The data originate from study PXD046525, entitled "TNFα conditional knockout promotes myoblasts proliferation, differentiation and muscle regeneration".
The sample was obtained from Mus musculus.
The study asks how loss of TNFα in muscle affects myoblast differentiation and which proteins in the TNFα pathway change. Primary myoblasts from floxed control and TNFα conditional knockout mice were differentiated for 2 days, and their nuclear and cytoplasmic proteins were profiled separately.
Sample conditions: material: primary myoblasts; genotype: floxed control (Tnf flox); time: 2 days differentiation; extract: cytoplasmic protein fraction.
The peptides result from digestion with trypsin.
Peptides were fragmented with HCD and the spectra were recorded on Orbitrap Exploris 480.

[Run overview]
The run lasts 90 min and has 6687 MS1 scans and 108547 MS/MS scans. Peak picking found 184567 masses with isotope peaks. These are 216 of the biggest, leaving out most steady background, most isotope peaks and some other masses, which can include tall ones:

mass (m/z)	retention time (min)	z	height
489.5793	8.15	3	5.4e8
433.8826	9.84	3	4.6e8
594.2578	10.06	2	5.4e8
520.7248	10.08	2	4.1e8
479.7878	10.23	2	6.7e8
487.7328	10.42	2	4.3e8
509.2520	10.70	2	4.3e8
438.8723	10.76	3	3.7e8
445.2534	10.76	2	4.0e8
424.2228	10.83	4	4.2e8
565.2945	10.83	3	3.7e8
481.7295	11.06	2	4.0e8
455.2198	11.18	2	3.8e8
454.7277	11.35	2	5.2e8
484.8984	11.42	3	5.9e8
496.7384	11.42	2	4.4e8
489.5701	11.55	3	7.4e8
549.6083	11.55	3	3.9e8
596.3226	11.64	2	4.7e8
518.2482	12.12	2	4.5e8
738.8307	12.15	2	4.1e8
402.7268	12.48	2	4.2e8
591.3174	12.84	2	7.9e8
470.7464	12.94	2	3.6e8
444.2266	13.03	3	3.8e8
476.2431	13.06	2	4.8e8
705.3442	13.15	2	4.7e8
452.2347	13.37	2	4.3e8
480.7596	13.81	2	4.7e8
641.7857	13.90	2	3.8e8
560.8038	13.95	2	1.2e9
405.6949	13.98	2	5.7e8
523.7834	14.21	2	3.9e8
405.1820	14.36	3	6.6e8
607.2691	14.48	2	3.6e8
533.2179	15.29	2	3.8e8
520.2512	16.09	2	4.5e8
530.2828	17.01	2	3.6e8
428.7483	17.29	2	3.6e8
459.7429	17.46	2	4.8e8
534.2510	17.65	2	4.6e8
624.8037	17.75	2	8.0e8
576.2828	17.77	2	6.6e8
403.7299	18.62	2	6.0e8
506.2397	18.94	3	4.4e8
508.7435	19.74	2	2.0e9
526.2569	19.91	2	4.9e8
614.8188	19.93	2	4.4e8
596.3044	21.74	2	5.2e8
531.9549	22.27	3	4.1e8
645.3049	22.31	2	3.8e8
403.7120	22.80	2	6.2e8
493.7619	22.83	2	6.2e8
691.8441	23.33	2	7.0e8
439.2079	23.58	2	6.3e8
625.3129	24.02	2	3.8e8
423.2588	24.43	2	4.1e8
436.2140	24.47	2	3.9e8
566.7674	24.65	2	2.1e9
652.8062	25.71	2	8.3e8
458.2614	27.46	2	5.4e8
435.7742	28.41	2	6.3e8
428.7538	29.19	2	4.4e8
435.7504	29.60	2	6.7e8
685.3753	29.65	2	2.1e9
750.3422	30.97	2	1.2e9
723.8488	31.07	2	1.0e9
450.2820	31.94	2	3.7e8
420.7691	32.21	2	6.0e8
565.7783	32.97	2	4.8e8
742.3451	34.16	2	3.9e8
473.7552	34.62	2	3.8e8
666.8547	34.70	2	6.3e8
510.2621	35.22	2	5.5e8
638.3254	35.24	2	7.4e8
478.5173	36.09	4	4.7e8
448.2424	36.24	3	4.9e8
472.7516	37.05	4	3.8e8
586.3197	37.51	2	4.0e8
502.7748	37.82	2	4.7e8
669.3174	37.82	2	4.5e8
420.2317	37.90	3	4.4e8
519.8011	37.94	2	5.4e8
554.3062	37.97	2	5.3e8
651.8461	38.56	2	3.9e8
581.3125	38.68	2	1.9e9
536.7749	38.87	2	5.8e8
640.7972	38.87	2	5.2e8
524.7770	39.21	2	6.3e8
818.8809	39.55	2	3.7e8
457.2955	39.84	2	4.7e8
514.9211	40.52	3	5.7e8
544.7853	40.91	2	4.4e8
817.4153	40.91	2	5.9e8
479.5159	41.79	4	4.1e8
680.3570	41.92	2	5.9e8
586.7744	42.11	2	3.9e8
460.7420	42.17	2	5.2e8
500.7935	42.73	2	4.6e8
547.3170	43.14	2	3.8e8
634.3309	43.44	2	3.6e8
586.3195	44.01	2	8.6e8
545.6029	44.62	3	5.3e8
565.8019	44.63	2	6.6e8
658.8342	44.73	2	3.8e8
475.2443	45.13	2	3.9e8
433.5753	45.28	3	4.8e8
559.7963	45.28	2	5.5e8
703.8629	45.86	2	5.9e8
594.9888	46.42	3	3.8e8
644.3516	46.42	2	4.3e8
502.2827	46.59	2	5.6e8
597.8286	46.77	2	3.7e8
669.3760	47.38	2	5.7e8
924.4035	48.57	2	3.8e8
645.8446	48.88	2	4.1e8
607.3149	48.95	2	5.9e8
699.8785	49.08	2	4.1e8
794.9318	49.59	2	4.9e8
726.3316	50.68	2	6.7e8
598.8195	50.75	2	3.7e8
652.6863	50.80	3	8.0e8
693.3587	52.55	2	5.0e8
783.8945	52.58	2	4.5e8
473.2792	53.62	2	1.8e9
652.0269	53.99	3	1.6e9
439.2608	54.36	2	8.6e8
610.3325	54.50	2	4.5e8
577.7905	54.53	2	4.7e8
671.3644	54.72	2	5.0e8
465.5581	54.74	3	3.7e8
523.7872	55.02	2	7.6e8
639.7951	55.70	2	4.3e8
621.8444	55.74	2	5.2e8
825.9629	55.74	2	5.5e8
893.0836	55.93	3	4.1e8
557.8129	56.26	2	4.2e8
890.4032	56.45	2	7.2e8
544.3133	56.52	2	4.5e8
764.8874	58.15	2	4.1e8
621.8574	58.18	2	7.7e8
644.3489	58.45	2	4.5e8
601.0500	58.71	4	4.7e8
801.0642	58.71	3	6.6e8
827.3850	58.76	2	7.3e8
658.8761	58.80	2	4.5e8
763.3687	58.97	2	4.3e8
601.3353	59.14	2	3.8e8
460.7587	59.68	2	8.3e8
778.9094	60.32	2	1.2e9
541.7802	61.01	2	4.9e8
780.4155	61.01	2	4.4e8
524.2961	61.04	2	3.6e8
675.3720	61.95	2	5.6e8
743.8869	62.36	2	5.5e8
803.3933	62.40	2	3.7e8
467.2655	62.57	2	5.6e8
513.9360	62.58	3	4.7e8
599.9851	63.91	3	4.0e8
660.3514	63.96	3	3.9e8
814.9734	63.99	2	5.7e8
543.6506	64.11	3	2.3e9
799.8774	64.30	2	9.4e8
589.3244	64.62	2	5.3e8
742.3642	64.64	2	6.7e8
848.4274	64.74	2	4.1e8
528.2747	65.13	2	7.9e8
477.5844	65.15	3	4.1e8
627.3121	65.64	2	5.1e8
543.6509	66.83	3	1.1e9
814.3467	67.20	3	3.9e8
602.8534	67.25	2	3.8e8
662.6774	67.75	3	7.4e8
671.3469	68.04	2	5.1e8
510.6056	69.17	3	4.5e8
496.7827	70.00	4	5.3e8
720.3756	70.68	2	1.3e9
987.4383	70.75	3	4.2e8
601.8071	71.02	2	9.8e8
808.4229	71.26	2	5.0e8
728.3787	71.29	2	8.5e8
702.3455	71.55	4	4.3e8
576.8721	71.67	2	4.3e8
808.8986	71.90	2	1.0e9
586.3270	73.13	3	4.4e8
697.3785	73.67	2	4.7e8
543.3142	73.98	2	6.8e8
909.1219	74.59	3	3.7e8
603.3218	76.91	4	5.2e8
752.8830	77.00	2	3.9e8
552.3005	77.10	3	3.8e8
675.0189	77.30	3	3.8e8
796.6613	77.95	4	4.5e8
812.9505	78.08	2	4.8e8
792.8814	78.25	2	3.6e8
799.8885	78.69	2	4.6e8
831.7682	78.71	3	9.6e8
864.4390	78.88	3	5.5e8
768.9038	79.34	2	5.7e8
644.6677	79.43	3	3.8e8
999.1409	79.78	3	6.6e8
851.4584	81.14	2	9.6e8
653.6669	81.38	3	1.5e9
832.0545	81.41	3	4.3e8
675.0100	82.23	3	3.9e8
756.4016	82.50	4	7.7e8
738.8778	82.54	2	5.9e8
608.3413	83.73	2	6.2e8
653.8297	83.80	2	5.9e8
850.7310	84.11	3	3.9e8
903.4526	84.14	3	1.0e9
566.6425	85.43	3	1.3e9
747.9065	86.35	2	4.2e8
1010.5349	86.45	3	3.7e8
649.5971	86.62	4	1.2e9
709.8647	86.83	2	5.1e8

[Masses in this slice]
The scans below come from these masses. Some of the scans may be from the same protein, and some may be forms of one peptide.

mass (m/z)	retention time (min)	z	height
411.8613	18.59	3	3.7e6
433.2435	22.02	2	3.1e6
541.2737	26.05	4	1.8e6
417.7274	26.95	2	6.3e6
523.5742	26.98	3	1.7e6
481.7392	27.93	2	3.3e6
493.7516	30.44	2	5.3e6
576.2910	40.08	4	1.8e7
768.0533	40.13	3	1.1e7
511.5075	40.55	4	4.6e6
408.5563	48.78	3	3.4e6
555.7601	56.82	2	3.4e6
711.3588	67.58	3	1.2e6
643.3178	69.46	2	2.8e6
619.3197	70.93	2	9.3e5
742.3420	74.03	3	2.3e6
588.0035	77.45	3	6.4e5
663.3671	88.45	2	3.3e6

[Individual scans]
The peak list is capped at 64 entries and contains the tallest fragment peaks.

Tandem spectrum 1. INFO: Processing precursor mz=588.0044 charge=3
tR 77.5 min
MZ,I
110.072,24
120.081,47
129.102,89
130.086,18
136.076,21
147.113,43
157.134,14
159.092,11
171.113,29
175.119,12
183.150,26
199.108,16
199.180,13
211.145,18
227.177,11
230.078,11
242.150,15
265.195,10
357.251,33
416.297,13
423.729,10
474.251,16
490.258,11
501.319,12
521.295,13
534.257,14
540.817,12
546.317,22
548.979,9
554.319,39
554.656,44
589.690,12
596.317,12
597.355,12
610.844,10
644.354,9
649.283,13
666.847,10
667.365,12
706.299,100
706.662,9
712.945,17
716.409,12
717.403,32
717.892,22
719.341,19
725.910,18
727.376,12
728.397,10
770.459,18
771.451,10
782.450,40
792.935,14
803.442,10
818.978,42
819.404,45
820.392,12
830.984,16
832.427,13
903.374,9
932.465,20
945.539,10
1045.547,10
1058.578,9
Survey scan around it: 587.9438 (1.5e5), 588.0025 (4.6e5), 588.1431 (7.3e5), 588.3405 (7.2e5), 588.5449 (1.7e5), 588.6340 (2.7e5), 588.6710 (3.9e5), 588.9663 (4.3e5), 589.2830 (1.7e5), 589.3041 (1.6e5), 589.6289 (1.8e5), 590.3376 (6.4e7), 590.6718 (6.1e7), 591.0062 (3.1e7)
Assigned peaks:
Imm-H	110.072
y1-H2O	129.102
y1-NH3	130.086
y1	147.113
a2	171.113
b2	199.108
y3	357.251
b8^2	474.251
y9^2	540.817
y14^3	554.319
y14^3+i	554.656
b10^2	596.317
y10^2	597.355
y12-NH3^2	717.403
y12^2	725.910
y13^2	782.450
y14^2	830.984
Proposed sequence: TPLQELHQMILTPIK
Confidence in the match: 0.99
Runners-up: none
Source protein: Protein Smaug homolog 1 (Samd4a, Q8CBY1)
Probably mixed in: NDLGVGYLLLGDNDSAK (3+, m/z 588.63): b2 230.078, y5 534.257, y6 649.283, y7 706.299, b7 719.341, b8 832.427, y9 932.465

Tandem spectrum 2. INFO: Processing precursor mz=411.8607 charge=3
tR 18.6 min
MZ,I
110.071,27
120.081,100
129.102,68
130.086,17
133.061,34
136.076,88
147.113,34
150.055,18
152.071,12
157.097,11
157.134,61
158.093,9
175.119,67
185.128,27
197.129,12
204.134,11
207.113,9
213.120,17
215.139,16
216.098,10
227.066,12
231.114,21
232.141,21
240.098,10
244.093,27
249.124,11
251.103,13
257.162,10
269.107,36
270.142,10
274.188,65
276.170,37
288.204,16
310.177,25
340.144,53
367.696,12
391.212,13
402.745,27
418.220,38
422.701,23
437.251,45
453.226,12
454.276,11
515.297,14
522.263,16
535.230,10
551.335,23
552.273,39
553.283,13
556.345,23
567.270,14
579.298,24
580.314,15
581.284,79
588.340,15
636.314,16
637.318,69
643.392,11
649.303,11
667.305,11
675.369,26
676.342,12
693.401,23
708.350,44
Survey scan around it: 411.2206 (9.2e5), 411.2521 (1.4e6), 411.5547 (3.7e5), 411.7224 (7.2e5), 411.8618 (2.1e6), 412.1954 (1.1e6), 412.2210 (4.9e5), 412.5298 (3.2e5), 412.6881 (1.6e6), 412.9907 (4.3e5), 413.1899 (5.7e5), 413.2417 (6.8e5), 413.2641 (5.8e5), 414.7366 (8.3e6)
Assigned peaks:
Imm-H	110.071
Imm-Y	136.076
y1-NH3	158.093
y1	175.119
y2-NH3	257.162
b2	269.107
y2	274.188
b3	340.144
y3	437.251
b4	453.226
y4	552.273
b6	567.270
y5	667.305
Proposed sequence: MHAIGGDDYVR
Confidence in the match: 0.99
Runners-up: none
Source protein: Prenylcysteine oxidase 1 (Pcyox1, Q9CQF9)

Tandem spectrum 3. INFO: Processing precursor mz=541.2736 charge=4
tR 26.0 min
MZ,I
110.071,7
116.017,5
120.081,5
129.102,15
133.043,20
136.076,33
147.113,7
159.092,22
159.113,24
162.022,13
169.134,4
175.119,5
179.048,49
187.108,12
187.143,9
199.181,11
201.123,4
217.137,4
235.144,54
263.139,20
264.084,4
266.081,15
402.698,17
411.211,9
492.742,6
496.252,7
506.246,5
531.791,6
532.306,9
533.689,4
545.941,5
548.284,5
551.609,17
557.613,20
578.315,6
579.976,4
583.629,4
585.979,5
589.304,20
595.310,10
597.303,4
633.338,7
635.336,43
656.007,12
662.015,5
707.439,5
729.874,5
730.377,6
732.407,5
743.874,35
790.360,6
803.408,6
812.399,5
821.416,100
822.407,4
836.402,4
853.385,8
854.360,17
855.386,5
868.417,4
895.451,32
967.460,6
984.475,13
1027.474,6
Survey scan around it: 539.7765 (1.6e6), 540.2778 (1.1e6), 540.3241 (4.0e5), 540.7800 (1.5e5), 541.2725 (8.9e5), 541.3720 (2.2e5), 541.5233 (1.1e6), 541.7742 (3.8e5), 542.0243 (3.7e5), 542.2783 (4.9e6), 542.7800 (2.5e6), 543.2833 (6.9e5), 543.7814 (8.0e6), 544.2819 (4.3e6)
Assigned peaks:
Imm-H	110.071
Imm-C(cam)	133.043
y1	179.048
a2	201.123
y2	266.081
b13^3	496.252
b15^3	557.613
b16^3	595.310
b5	597.303
b18^3	662.015
b13^2	743.874
b7	812.399
b9	1027.474
Proposed sequence: VERPDSQTNKPPHPSLLSC[+57.0215]
Confidence in the match: 0.90
Runners-up: none
Source protein: ATPase family AAA domain-containing protein 3A (Atad3a, Q925I1)

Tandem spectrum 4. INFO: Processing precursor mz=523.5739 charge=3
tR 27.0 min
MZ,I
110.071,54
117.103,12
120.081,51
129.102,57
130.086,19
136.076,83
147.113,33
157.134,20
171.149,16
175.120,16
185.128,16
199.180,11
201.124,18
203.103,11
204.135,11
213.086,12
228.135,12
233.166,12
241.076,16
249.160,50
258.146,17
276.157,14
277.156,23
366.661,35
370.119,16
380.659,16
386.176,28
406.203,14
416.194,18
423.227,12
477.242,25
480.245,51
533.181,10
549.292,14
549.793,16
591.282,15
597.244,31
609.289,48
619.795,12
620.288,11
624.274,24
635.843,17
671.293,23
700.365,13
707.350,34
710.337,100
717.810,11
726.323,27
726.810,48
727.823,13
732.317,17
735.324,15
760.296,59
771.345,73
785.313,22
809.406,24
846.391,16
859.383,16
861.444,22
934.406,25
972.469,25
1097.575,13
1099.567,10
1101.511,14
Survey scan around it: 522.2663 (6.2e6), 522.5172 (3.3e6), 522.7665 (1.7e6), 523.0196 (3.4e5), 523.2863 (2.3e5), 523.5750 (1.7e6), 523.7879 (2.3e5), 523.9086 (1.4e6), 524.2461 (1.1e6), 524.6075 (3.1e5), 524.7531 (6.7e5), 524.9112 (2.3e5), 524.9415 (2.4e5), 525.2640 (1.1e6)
Assigned peaks:
Imm-H	110.071
Imm-F	120.081
y1-H2O	129.102
y1-NH3	130.086
Imm-Y	136.076
y1	147.113
internal-VT	201.124
b2	228.135
internal-CH	241.076
y2-H2O	258.146
y2	276.157
internal-CHE	370.119
b6^2	380.659
y3-NH3	406.203
y3	423.227
y4	480.245
internal-CHEY	533.181
y5-H2O	591.282
b5	597.244
y5	609.289
y10^2	619.795
y11^2	671.293
y6	710.337
y12-H2O^2	726.323
y12-NH3^2	726.810
y12^2	735.324
y7	809.406
b7	859.383
y8	972.469
y9	1101.511
Proposed sequence: VQCHEYVTEGFEK
Confidence in the match: 0.99
Runners-up: none
Source protein: Prostaglandin reductase 1 (Ptgr1, Q91YR9)

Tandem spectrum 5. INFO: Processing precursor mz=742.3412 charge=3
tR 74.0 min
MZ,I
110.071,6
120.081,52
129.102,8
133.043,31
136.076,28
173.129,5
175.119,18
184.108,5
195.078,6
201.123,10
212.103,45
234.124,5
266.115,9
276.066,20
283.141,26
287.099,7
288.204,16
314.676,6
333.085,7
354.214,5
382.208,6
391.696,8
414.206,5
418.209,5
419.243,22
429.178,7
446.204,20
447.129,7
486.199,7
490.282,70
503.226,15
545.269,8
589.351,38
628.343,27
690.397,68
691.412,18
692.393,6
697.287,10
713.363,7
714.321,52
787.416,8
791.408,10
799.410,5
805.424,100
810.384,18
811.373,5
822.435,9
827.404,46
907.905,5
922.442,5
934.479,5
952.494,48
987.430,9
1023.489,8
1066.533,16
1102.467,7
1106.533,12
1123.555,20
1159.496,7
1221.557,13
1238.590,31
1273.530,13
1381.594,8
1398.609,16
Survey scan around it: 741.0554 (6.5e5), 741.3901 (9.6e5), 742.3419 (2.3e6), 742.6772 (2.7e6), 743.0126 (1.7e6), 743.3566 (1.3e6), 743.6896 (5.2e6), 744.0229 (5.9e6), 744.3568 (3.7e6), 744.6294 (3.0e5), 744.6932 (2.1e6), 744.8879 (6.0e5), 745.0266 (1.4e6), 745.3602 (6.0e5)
Assigned peaks:
Imm-F	120.081
Imm-C(cam)	133.043
Imm-Y	136.076
internal-TV-CO	173.129
y1	175.119
a2	184.108
b2-NH3	195.078
internal-TV	201.123
b2	212.103
b3-NH3	266.115
internal-C[+57.0215]D	276.066
b3	283.141
internal-DGN	287.099
y2	288.204
internal-C[+57.0215]DG	333.085
internal-GPNI	382.208
a4	418.209
y3	419.243
b4-NH3	429.178
b4	446.204
internal-C[+57.0215]DGN	447.129
b5-NH3	486.199
y4	490.282
b5	503.226
y5	589.351
y6	690.397
b7-NH3	697.287
b7	714.321
y7-H2O	787.416
a8	799.410
y7	805.424
b8-NH3	810.384
b8	827.404
y8-H2O	934.479
y8	952.494
b9	987.430
y9	1066.533
b10	1102.467
y10-NH3	1106.533
y10	1123.555
b11	1159.496
y11-NH3	1221.557
y11	1238.590
b12	1273.530
y12-NH3	1381.594
y12	1398.609
Proposed sequence: NPAYGPNIC[+57.0215]DGNFDTVAMLR
Confidence in the match: 0.99
Runners-up: none
Source protein: Matrix metalloproteinase-14 (Mmp14, P53690)

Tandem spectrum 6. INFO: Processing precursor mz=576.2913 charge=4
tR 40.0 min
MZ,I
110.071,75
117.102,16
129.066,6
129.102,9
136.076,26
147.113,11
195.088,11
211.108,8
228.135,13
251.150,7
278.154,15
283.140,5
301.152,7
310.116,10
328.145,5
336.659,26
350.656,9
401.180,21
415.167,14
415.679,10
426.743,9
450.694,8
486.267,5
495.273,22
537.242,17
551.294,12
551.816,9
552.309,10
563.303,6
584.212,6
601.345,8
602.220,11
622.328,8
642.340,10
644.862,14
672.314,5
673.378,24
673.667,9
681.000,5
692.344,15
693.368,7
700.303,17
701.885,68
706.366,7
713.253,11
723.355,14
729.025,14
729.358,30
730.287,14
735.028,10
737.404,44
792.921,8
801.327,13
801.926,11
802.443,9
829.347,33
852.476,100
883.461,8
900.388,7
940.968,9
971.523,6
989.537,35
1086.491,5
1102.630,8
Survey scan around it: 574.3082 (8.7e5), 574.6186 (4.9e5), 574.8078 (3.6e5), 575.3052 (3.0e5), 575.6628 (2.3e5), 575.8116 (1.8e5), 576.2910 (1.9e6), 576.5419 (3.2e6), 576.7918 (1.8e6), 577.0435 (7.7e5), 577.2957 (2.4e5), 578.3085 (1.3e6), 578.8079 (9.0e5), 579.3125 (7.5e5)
Assigned peaks:
Imm-H	110.071
internal-AG	129.066
y1-H2O	129.102
Imm-Y	136.076
y1	147.113
internal-GH	195.088
b2-NH3	211.108
b2	228.135
internal-IH	251.150
y2	278.154
internal-GGSV	301.152
internal-GHD	310.116
b6^2	350.656
y7^2	426.743
b8^2	450.694
y8^2	495.273
b5	537.242
y9^2	551.816
y10^2	601.345
y5	642.340
y11^2	644.862
a6	672.314
y12^2	673.378
y19^3	692.344
y13-NH3^2	693.368
b6	700.303
y13^2	701.885
y20^3	735.028
y14^2	737.404
y15-H2O^2	792.921
y15^2	801.926
b7	829.347
y7	852.476
y16^2	883.461
b8	900.388
y17^2	940.968
y8	989.537
y9	1102.630
Proposed sequence: VQGHDYEAGGSVIHPLNLHMK
Confidence in the match: 0.99
Runners-up: none
Source protein: Prenylcysteine oxidase 1 (Pcyox1, Q9CQF9)

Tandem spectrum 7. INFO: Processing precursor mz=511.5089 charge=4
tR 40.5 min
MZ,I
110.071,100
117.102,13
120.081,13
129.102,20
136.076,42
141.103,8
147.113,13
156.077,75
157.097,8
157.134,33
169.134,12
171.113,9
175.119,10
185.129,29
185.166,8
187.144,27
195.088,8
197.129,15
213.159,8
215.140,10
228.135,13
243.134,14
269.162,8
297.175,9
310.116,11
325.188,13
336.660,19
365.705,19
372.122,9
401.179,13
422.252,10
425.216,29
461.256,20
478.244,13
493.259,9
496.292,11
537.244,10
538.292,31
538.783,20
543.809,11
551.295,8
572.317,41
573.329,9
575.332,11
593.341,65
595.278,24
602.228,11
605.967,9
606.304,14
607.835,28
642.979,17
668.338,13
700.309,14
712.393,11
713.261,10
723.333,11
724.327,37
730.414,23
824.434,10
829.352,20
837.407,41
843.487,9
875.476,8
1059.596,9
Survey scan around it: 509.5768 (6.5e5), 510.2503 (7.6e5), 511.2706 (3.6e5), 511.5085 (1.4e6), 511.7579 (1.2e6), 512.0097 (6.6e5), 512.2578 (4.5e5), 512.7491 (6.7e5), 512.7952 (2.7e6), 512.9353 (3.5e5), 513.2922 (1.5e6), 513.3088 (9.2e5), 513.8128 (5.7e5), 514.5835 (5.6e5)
Compared with scan 6, this peptide measures about 259.13 Da lighter. Shared peaks include that scan's b2, b5, b6 and b7. Moved by the same mass, divided by the ion's charge: that scan's y7 to 593.341 (y5 here), y7^2 to 297.175 (y5^2 here), y8^2 to 365.705 (y6^2 here), y9 to 843.487 (y7 here), y9^2 to 422.252 (y7^2 here).
Assigned peaks:
Imm-H	110.071
Imm-Y	136.076
y1	156.077
internal-VI-CO	185.166
internal-GH	195.088
internal-VI	213.159
b2	228.135
y2	269.162
y5^2	297.175
internal-GHD	310.116
internal-PLN	325.188
y6^2	365.705
y7^2	422.252
y4	496.292
b5	537.244
y10^2	543.809
y11^2	572.317
y5	593.341
y17^3	605.967
y17^3+i	606.304
y12^2	607.835
b6	700.309
b7	829.352
y7	843.487
Proposed sequence: VQGHDYEAGGSVIHPLNLH
Confidence in the match: 0.99
Runners-up: none
Source protein: Prenylcysteine oxidase 1 (Pcyox1, Q9CQF9)

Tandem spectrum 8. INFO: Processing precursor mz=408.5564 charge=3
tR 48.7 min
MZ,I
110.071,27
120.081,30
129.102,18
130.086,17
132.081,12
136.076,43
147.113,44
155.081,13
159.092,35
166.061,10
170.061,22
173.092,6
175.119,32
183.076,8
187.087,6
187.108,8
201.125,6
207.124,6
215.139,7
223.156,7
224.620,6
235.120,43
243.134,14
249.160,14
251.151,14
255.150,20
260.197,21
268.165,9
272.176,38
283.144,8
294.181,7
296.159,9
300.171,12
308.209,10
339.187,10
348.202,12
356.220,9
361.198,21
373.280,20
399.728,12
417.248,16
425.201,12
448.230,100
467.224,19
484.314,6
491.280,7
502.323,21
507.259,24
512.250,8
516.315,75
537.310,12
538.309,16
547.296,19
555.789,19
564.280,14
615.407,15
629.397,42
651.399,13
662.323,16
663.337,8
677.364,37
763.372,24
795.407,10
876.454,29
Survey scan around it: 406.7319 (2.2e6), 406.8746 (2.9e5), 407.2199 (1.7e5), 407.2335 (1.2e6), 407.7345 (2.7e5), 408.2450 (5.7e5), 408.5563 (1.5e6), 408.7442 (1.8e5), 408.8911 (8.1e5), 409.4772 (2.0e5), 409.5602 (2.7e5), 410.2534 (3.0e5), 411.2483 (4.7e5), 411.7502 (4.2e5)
Assigned peaks:
Imm-H	110.071
Imm-W	159.092
y1	175.119
y3^2	224.620
b6^2	339.187
b3	348.202
y2	361.198
y3	448.230
internal-HITD	467.224
y8^2	507.259
y4	547.296
y9^2	555.789
internal-PHITD	564.280
y5	662.323
b6	677.364
y6	763.372
y7	876.454
Proposed sequence: LPHITDVSWR
Confidence in the match: 0.99
Runners-up: none
Source protein: COMM domain-containing protein 3 (Commd3, Q63829)

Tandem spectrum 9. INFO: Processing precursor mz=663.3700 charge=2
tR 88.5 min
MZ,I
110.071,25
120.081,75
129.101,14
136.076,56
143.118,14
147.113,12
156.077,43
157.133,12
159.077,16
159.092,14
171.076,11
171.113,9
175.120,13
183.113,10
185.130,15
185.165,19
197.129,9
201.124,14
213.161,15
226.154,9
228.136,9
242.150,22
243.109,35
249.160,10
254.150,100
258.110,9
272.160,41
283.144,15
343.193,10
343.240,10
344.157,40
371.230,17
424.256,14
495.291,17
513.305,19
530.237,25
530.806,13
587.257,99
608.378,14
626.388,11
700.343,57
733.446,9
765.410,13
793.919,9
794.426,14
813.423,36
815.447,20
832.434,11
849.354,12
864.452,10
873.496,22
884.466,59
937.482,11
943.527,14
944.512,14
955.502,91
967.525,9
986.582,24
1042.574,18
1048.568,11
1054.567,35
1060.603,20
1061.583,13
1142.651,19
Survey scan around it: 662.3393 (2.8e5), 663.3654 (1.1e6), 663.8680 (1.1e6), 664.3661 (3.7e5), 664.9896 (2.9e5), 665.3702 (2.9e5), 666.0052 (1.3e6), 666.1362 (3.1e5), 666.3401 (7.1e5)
Assigned peaks:
Imm-H	110.071
internal-VA-CO	143.118
y1	156.077
internal-AL-CO	157.133
b2	159.077
Imm-W	159.092
internal-VA	171.113
internal-AL	185.130
internal-IV-CO	185.165
internal-IV	213.161
internal-VAA	242.150
y2	243.109
b3-H2O	254.150
b3	272.160
y3	344.157
b4	371.230
b5-H2O	424.256
b6-H2O	495.291
b6	513.305
y4	530.237
y5	587.257
b7-H2O	608.378
b7	626.388
y6	700.343
y7	813.423
y8	884.466
y9-H2O	937.482
y9	955.502
y10	1054.567
Proposed sequence: GTIVAALLGWTSH
Confidence in the match: 0.90
Runners-up: none
Source protein: Prostaglandin reductase 1 (Ptgr1, Q91YR9)

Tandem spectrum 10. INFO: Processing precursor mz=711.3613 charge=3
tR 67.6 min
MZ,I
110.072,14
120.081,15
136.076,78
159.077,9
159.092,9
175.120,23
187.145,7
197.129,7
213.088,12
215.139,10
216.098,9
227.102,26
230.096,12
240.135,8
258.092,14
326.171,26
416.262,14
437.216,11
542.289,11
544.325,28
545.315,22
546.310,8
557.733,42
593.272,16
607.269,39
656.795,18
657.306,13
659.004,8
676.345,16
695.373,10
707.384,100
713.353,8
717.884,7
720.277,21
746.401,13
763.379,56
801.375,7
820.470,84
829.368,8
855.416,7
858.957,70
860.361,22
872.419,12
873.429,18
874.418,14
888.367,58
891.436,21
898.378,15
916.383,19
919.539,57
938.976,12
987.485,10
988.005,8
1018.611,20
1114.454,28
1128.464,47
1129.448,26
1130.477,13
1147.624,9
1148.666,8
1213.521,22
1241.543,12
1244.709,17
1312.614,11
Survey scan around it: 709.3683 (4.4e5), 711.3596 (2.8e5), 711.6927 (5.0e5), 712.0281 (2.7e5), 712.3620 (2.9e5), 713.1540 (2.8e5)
Assigned peaks: no ion series assigned
Proposed sequence: no peptide assigned

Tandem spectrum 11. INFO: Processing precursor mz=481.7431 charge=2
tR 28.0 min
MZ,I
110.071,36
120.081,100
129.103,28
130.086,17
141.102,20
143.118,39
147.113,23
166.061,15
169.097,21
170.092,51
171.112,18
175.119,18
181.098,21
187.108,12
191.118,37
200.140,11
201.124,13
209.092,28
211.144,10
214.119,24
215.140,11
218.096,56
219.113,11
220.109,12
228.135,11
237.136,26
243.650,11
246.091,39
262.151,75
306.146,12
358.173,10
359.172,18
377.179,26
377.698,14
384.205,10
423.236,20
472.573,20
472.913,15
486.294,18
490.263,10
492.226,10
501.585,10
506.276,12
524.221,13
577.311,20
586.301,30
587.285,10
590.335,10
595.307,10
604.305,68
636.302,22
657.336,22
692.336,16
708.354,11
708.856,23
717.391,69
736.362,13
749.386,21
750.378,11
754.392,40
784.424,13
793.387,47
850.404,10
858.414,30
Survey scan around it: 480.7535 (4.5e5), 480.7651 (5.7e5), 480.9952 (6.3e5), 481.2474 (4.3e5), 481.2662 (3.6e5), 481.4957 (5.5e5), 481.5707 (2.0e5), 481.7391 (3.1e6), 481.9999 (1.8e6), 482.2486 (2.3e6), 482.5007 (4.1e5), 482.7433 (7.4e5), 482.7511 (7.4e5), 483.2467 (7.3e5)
Assigned peaks: no ion series assigned
Proposed sequence: not identified

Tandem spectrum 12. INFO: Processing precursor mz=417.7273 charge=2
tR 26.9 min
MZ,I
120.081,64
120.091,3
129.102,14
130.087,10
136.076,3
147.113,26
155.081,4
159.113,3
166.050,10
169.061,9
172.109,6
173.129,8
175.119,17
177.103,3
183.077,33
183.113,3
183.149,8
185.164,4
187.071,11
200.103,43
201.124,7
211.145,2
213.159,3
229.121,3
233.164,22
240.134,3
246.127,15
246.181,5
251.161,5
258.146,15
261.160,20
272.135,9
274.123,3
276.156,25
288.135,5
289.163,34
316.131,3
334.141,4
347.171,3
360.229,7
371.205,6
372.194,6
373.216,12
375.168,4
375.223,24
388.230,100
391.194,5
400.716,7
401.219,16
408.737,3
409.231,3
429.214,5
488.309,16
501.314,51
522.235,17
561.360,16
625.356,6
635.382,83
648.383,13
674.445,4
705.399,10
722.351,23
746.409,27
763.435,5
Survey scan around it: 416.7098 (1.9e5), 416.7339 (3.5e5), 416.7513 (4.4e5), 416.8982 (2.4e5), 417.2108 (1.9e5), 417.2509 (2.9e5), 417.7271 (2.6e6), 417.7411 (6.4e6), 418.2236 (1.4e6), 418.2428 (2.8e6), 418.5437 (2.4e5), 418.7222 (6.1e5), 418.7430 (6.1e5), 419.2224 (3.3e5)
Assigned peaks:
Imm-F	120.081
b2-H2O	169.061
y1	175.119
b2	187.071
y4^2	251.161
y2-NH3	272.135
y2	289.163
b3-H2O	316.131
b3	334.141
internal-FIV	360.229
y3-NH3	371.205
y3	388.230
b4-H2O	429.214
y4	501.314
y5	648.383
y6	705.399
Proposed sequence: EGFIVNR
Confidence in the match: 0.99
Runners-up: none
Source protein: Prostaglandin reductase 1 (Ptgr1, Q91YR9)

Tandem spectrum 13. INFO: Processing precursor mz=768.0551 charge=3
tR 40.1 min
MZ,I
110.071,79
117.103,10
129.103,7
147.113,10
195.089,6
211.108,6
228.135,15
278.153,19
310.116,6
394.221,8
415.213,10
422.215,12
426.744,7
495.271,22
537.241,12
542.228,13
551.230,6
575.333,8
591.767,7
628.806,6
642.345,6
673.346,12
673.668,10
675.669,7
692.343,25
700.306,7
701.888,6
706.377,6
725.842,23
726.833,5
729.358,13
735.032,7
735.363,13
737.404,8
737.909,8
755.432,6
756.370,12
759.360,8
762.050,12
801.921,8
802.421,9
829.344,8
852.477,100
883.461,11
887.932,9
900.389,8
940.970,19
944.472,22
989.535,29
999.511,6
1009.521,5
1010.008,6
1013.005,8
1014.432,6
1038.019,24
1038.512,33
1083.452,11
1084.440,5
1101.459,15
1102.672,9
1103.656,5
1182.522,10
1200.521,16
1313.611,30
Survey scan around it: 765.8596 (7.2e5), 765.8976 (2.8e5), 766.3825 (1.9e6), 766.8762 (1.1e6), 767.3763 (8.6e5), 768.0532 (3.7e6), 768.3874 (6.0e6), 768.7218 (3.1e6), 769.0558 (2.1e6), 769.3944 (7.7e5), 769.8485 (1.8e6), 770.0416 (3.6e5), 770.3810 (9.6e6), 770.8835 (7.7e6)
The same neutral mass as scan 6, in a different charge state and at about the same time. Recurring here: scan 6's y8^2, y13^2, y14^2, y15^2, y16^2, y17^2, y19^3 and y20^3.
Assigned peaks:
Imm-H	110.071
y1-H2O	129.103
y1	147.113
internal-GH	195.089
b2-NH3	211.108
b2	228.135
y2	278.153
internal-GHD	310.116
a4	394.221
y3	415.213
b4	422.215
y7^2	426.744
y8^2	495.271
b5	537.241
b11-H2O^2	542.228
b11^2	551.230
internal-PLNLH	575.333
b12-H2O^2	591.767
y5	642.345
y19^3	692.343
b6	700.306
y13^2	701.888
b14^2	725.842
y20^3	735.032
y20^3+i	735.363
y14^2	737.404
y14^2+i	737.909
y6	755.432
precursor-H2O^3	762.050
y15^2	801.921
y15^2+i	802.421
b7	829.344
y7	852.477
y16^2	883.461
b17^2	887.932
b8	900.389
y17^2	940.970
b18^2	944.472
y8	989.535
b19^2	1013.005
b10	1014.432
y19^2	1038.019
y19^2+i	1038.512
b11-H2O	1083.452
b11-NH3	1084.440
b11	1101.459
b12-H2O	1182.522
b12	1200.521
b13	1313.611
Proposed sequence: VQGHDYEAGGSVIHPLNLHMK
Confidence in the match: 0.99
Runners-up: none
Source protein: Prenylcysteine oxidase 1 (Pcyox1, Q9CQF9)

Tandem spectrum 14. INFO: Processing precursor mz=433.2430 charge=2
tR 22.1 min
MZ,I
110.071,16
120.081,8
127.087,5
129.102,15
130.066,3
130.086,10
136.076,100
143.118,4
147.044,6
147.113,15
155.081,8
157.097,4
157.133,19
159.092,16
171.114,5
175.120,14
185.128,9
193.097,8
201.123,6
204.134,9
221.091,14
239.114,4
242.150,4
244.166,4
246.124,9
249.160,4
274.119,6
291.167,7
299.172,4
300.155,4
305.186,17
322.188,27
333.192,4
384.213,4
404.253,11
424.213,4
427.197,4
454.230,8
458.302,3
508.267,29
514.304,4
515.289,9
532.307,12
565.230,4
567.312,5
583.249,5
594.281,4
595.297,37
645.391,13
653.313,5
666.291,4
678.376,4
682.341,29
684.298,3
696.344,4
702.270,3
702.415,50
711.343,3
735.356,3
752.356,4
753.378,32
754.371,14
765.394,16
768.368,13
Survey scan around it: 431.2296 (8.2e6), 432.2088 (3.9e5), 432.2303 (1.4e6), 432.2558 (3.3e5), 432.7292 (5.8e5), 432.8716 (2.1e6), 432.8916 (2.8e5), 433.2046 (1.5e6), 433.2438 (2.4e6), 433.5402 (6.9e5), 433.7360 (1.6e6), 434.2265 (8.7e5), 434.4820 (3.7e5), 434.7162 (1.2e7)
Assigned peaks:
y1-H2O	129.102
y1-NH3	130.086
Imm-Y	136.076
y1	147.113
a2	193.097
y2	204.134
b2	221.091
internal-GLQ	299.172
y3	305.186
y4	404.253
y5-H2O	514.304
y5-NH3	515.289
y5	532.307
y6	645.391
y7	702.415
Proposed sequence: YGLQVTGK
Confidence in the match: 0.99
Runners-up: none
Source protein: Matrix metalloproteinase-14 (Mmp14, P53690)

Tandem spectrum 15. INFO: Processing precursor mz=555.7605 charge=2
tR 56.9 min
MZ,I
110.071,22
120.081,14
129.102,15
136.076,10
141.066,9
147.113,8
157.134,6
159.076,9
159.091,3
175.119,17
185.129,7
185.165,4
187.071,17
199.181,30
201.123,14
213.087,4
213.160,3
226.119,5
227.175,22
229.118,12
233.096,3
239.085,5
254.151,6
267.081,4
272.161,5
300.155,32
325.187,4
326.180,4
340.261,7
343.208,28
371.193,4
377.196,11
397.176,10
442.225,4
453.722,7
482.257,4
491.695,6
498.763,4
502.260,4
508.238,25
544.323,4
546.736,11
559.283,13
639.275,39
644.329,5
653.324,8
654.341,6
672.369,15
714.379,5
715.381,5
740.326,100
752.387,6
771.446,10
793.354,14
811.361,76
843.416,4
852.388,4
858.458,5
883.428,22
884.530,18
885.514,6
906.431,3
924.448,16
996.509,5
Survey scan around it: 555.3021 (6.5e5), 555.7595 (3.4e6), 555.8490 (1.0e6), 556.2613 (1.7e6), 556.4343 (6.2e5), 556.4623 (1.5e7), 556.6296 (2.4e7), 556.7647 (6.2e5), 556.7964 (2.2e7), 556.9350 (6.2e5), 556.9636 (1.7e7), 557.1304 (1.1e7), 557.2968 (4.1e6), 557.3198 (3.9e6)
Assigned peaks:
internal-LA-CO	157.134
a2	159.076
y1	175.119
internal-LA	185.129
b2	187.071
internal-DL-CO	201.123
internal-DL	229.118
internal-TM	233.096
a3	272.161
b3	300.155
b4	371.193
y3	377.196
y7-H2O^2	397.176
y8-H2O^2	453.722
y4	508.238
y5	639.275
y6	740.326
y7-H2O	793.354
y7	811.361
y8-H2O	906.431
y8	924.448
Proposed sequence: ADLATMMAMR
Confidence in the match: 0.99
Runners-up: none
Source protein: Matrix metalloproteinase-14 (Mmp14, P53690)

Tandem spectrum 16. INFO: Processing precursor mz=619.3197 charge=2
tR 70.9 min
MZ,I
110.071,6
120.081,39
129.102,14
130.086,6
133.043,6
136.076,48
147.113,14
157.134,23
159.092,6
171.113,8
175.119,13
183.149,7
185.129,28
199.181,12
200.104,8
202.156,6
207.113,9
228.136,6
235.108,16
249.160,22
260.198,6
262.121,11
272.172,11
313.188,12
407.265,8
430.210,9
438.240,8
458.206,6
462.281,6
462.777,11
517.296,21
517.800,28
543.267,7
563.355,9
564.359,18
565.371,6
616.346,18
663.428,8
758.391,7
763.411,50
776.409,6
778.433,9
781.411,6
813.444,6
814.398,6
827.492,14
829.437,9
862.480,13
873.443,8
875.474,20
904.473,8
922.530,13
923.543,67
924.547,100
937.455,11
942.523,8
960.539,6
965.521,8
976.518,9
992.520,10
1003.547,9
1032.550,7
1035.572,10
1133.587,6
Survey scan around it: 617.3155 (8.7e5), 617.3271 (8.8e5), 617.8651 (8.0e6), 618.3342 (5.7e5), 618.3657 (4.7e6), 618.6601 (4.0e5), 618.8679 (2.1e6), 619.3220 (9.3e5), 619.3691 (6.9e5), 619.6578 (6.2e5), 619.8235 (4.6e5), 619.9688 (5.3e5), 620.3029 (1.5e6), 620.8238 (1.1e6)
Assigned peaks:
Imm-F	120.081
y1	175.119
b3	262.121
b5-NH3	458.206
y6	616.346
y7	763.411
y8	862.480
y9	976.518
Proposed sequence: GGFNVFGDGLVR
Confidence in the match: 0.90
Runners-up: none
Source protein: Mesenteric estrogen-dependent adipogenesis protein (Medag, Q14BA6)

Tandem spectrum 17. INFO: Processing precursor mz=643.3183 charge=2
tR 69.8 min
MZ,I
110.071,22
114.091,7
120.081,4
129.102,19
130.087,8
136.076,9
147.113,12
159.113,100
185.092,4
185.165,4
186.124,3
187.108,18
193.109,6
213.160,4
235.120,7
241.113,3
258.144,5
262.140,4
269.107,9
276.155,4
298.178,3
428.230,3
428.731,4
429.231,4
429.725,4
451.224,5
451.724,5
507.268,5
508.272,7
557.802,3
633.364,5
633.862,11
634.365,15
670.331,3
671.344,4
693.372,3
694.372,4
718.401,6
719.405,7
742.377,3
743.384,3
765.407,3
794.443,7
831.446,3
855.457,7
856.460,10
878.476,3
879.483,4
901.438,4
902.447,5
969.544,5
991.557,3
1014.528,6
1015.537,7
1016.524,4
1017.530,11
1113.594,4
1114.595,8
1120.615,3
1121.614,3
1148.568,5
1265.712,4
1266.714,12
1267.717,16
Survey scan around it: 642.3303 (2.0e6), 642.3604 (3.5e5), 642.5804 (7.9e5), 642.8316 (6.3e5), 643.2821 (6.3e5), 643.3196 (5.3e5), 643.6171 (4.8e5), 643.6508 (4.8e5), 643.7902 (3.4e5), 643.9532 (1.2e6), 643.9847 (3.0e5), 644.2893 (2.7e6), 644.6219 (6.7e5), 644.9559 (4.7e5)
Assigned peaks:
Imm-H	110.071
y1-H2O	129.102
y1-NH3	130.087
y1	147.113
a2	241.113
y2	262.140
b2	269.107
y7	831.446
y8	1017.530
y9	1148.568
Proposed sequence: HMWVEDLLDK
Confidence in the match: 0.80
Runners-up: another sequence or form, 0.20
Source protein: Prenylcysteine oxidase 1 (Pcyox1, Q9CQF9), if the peptide is right

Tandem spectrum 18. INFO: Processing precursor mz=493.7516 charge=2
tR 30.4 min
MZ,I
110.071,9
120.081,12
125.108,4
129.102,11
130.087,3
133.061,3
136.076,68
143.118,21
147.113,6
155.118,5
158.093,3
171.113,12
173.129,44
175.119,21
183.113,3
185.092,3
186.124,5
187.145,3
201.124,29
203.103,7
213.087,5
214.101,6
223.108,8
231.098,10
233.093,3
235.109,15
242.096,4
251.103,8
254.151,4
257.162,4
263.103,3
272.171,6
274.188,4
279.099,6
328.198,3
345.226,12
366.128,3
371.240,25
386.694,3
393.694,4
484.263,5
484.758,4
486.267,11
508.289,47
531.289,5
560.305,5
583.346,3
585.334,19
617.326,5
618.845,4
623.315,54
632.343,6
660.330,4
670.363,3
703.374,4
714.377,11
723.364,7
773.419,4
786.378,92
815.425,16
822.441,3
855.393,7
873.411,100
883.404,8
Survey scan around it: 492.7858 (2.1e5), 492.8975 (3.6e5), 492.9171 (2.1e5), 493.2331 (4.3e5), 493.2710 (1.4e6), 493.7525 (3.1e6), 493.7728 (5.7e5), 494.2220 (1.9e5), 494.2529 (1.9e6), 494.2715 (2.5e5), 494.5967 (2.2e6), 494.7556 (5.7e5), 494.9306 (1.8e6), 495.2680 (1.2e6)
Assigned peaks:
Imm-Y	136.076
internal-AV-CO	143.118
y1-NH3	158.093
internal-AV	171.113
a2	173.129
y1	175.119
b2-H2O	183.113
b2	201.124
internal-SY-CO	223.108
internal-SY-H2O	233.093
internal-YA	235.109
internal-SY	251.103
y2-NH3	257.162
y2	274.188
internal-YD	279.099
y3-NH3	328.198
y3	345.226
internal-SYD	366.128
y6^2	393.694
y4	508.289
y5	623.315
y6	786.378
y7-H2O	855.393
y7	873.411
Proposed sequence: LSYDYAVR
Confidence in the match: 0.99
Runners-up: none
Source protein: Prenylcysteine oxidase 1 (Pcyox1, Q9CQF9)

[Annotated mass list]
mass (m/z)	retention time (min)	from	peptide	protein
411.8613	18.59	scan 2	MHAIGGDDYVR	Pcyox1
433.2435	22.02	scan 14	YGLQVTGK	Mmp14
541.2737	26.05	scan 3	VERPDSQTNKPPHPSLLSC[+57.0215]	Atad3a
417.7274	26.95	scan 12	EGFIVNR	Ptgr1
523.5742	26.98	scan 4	VQCHEYVTEGFEK	Ptgr1
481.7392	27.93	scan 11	unknown	-
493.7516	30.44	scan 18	LSYDYAVR	Pcyox1
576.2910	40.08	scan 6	VQGHDYEAGGSVIHPLNLHMK	Pcyox1
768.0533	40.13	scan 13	VQGHDYEAGGSVIHPLNLHMK	Pcyox1
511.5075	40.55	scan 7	VQGHDYEAGGSVIHPLNLH	Pcyox1
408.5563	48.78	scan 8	LPHITDVSWR	Commd3
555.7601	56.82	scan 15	ADLATMMAMR	Mmp14
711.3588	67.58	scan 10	unknown	-
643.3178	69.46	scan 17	HMWVEDLLDK (uncertain)	Pcyox1, if the peptide is right
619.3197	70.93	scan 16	GGFNVFGDGLVR	Medag
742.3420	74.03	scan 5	NPAYGPNIC[+57.0215]DGNFDTVAMLR	Mmp14
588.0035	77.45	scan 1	TPLQELHQMILTPIK	Samd4a
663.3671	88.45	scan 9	GTIVAALLGWTSH	Ptgr1

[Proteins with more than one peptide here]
- Scans 2, 6, 7, 13 and 18: 4 peptides of Prenylcysteine oxidase 1 (Pcyox1, Q9CQF9). These scans cover residues 80-100, 183-193 and 423-430 of its 505 residues. Scan 17 may belong here too.
- Scans 4, 9 and 12: 3 peptides of Prostaglandin reductase 1 (Ptgr1, Q91YR9). These scans cover residues 82-94, 268-274 and 296-308 of its 329 residues.
- Scans 5, 14 and 15: 3 peptides of Matrix metalloproteinase-14 (Mmp14, P53690). These scans cover residues 72-89 and 311-330 of its 582 residues.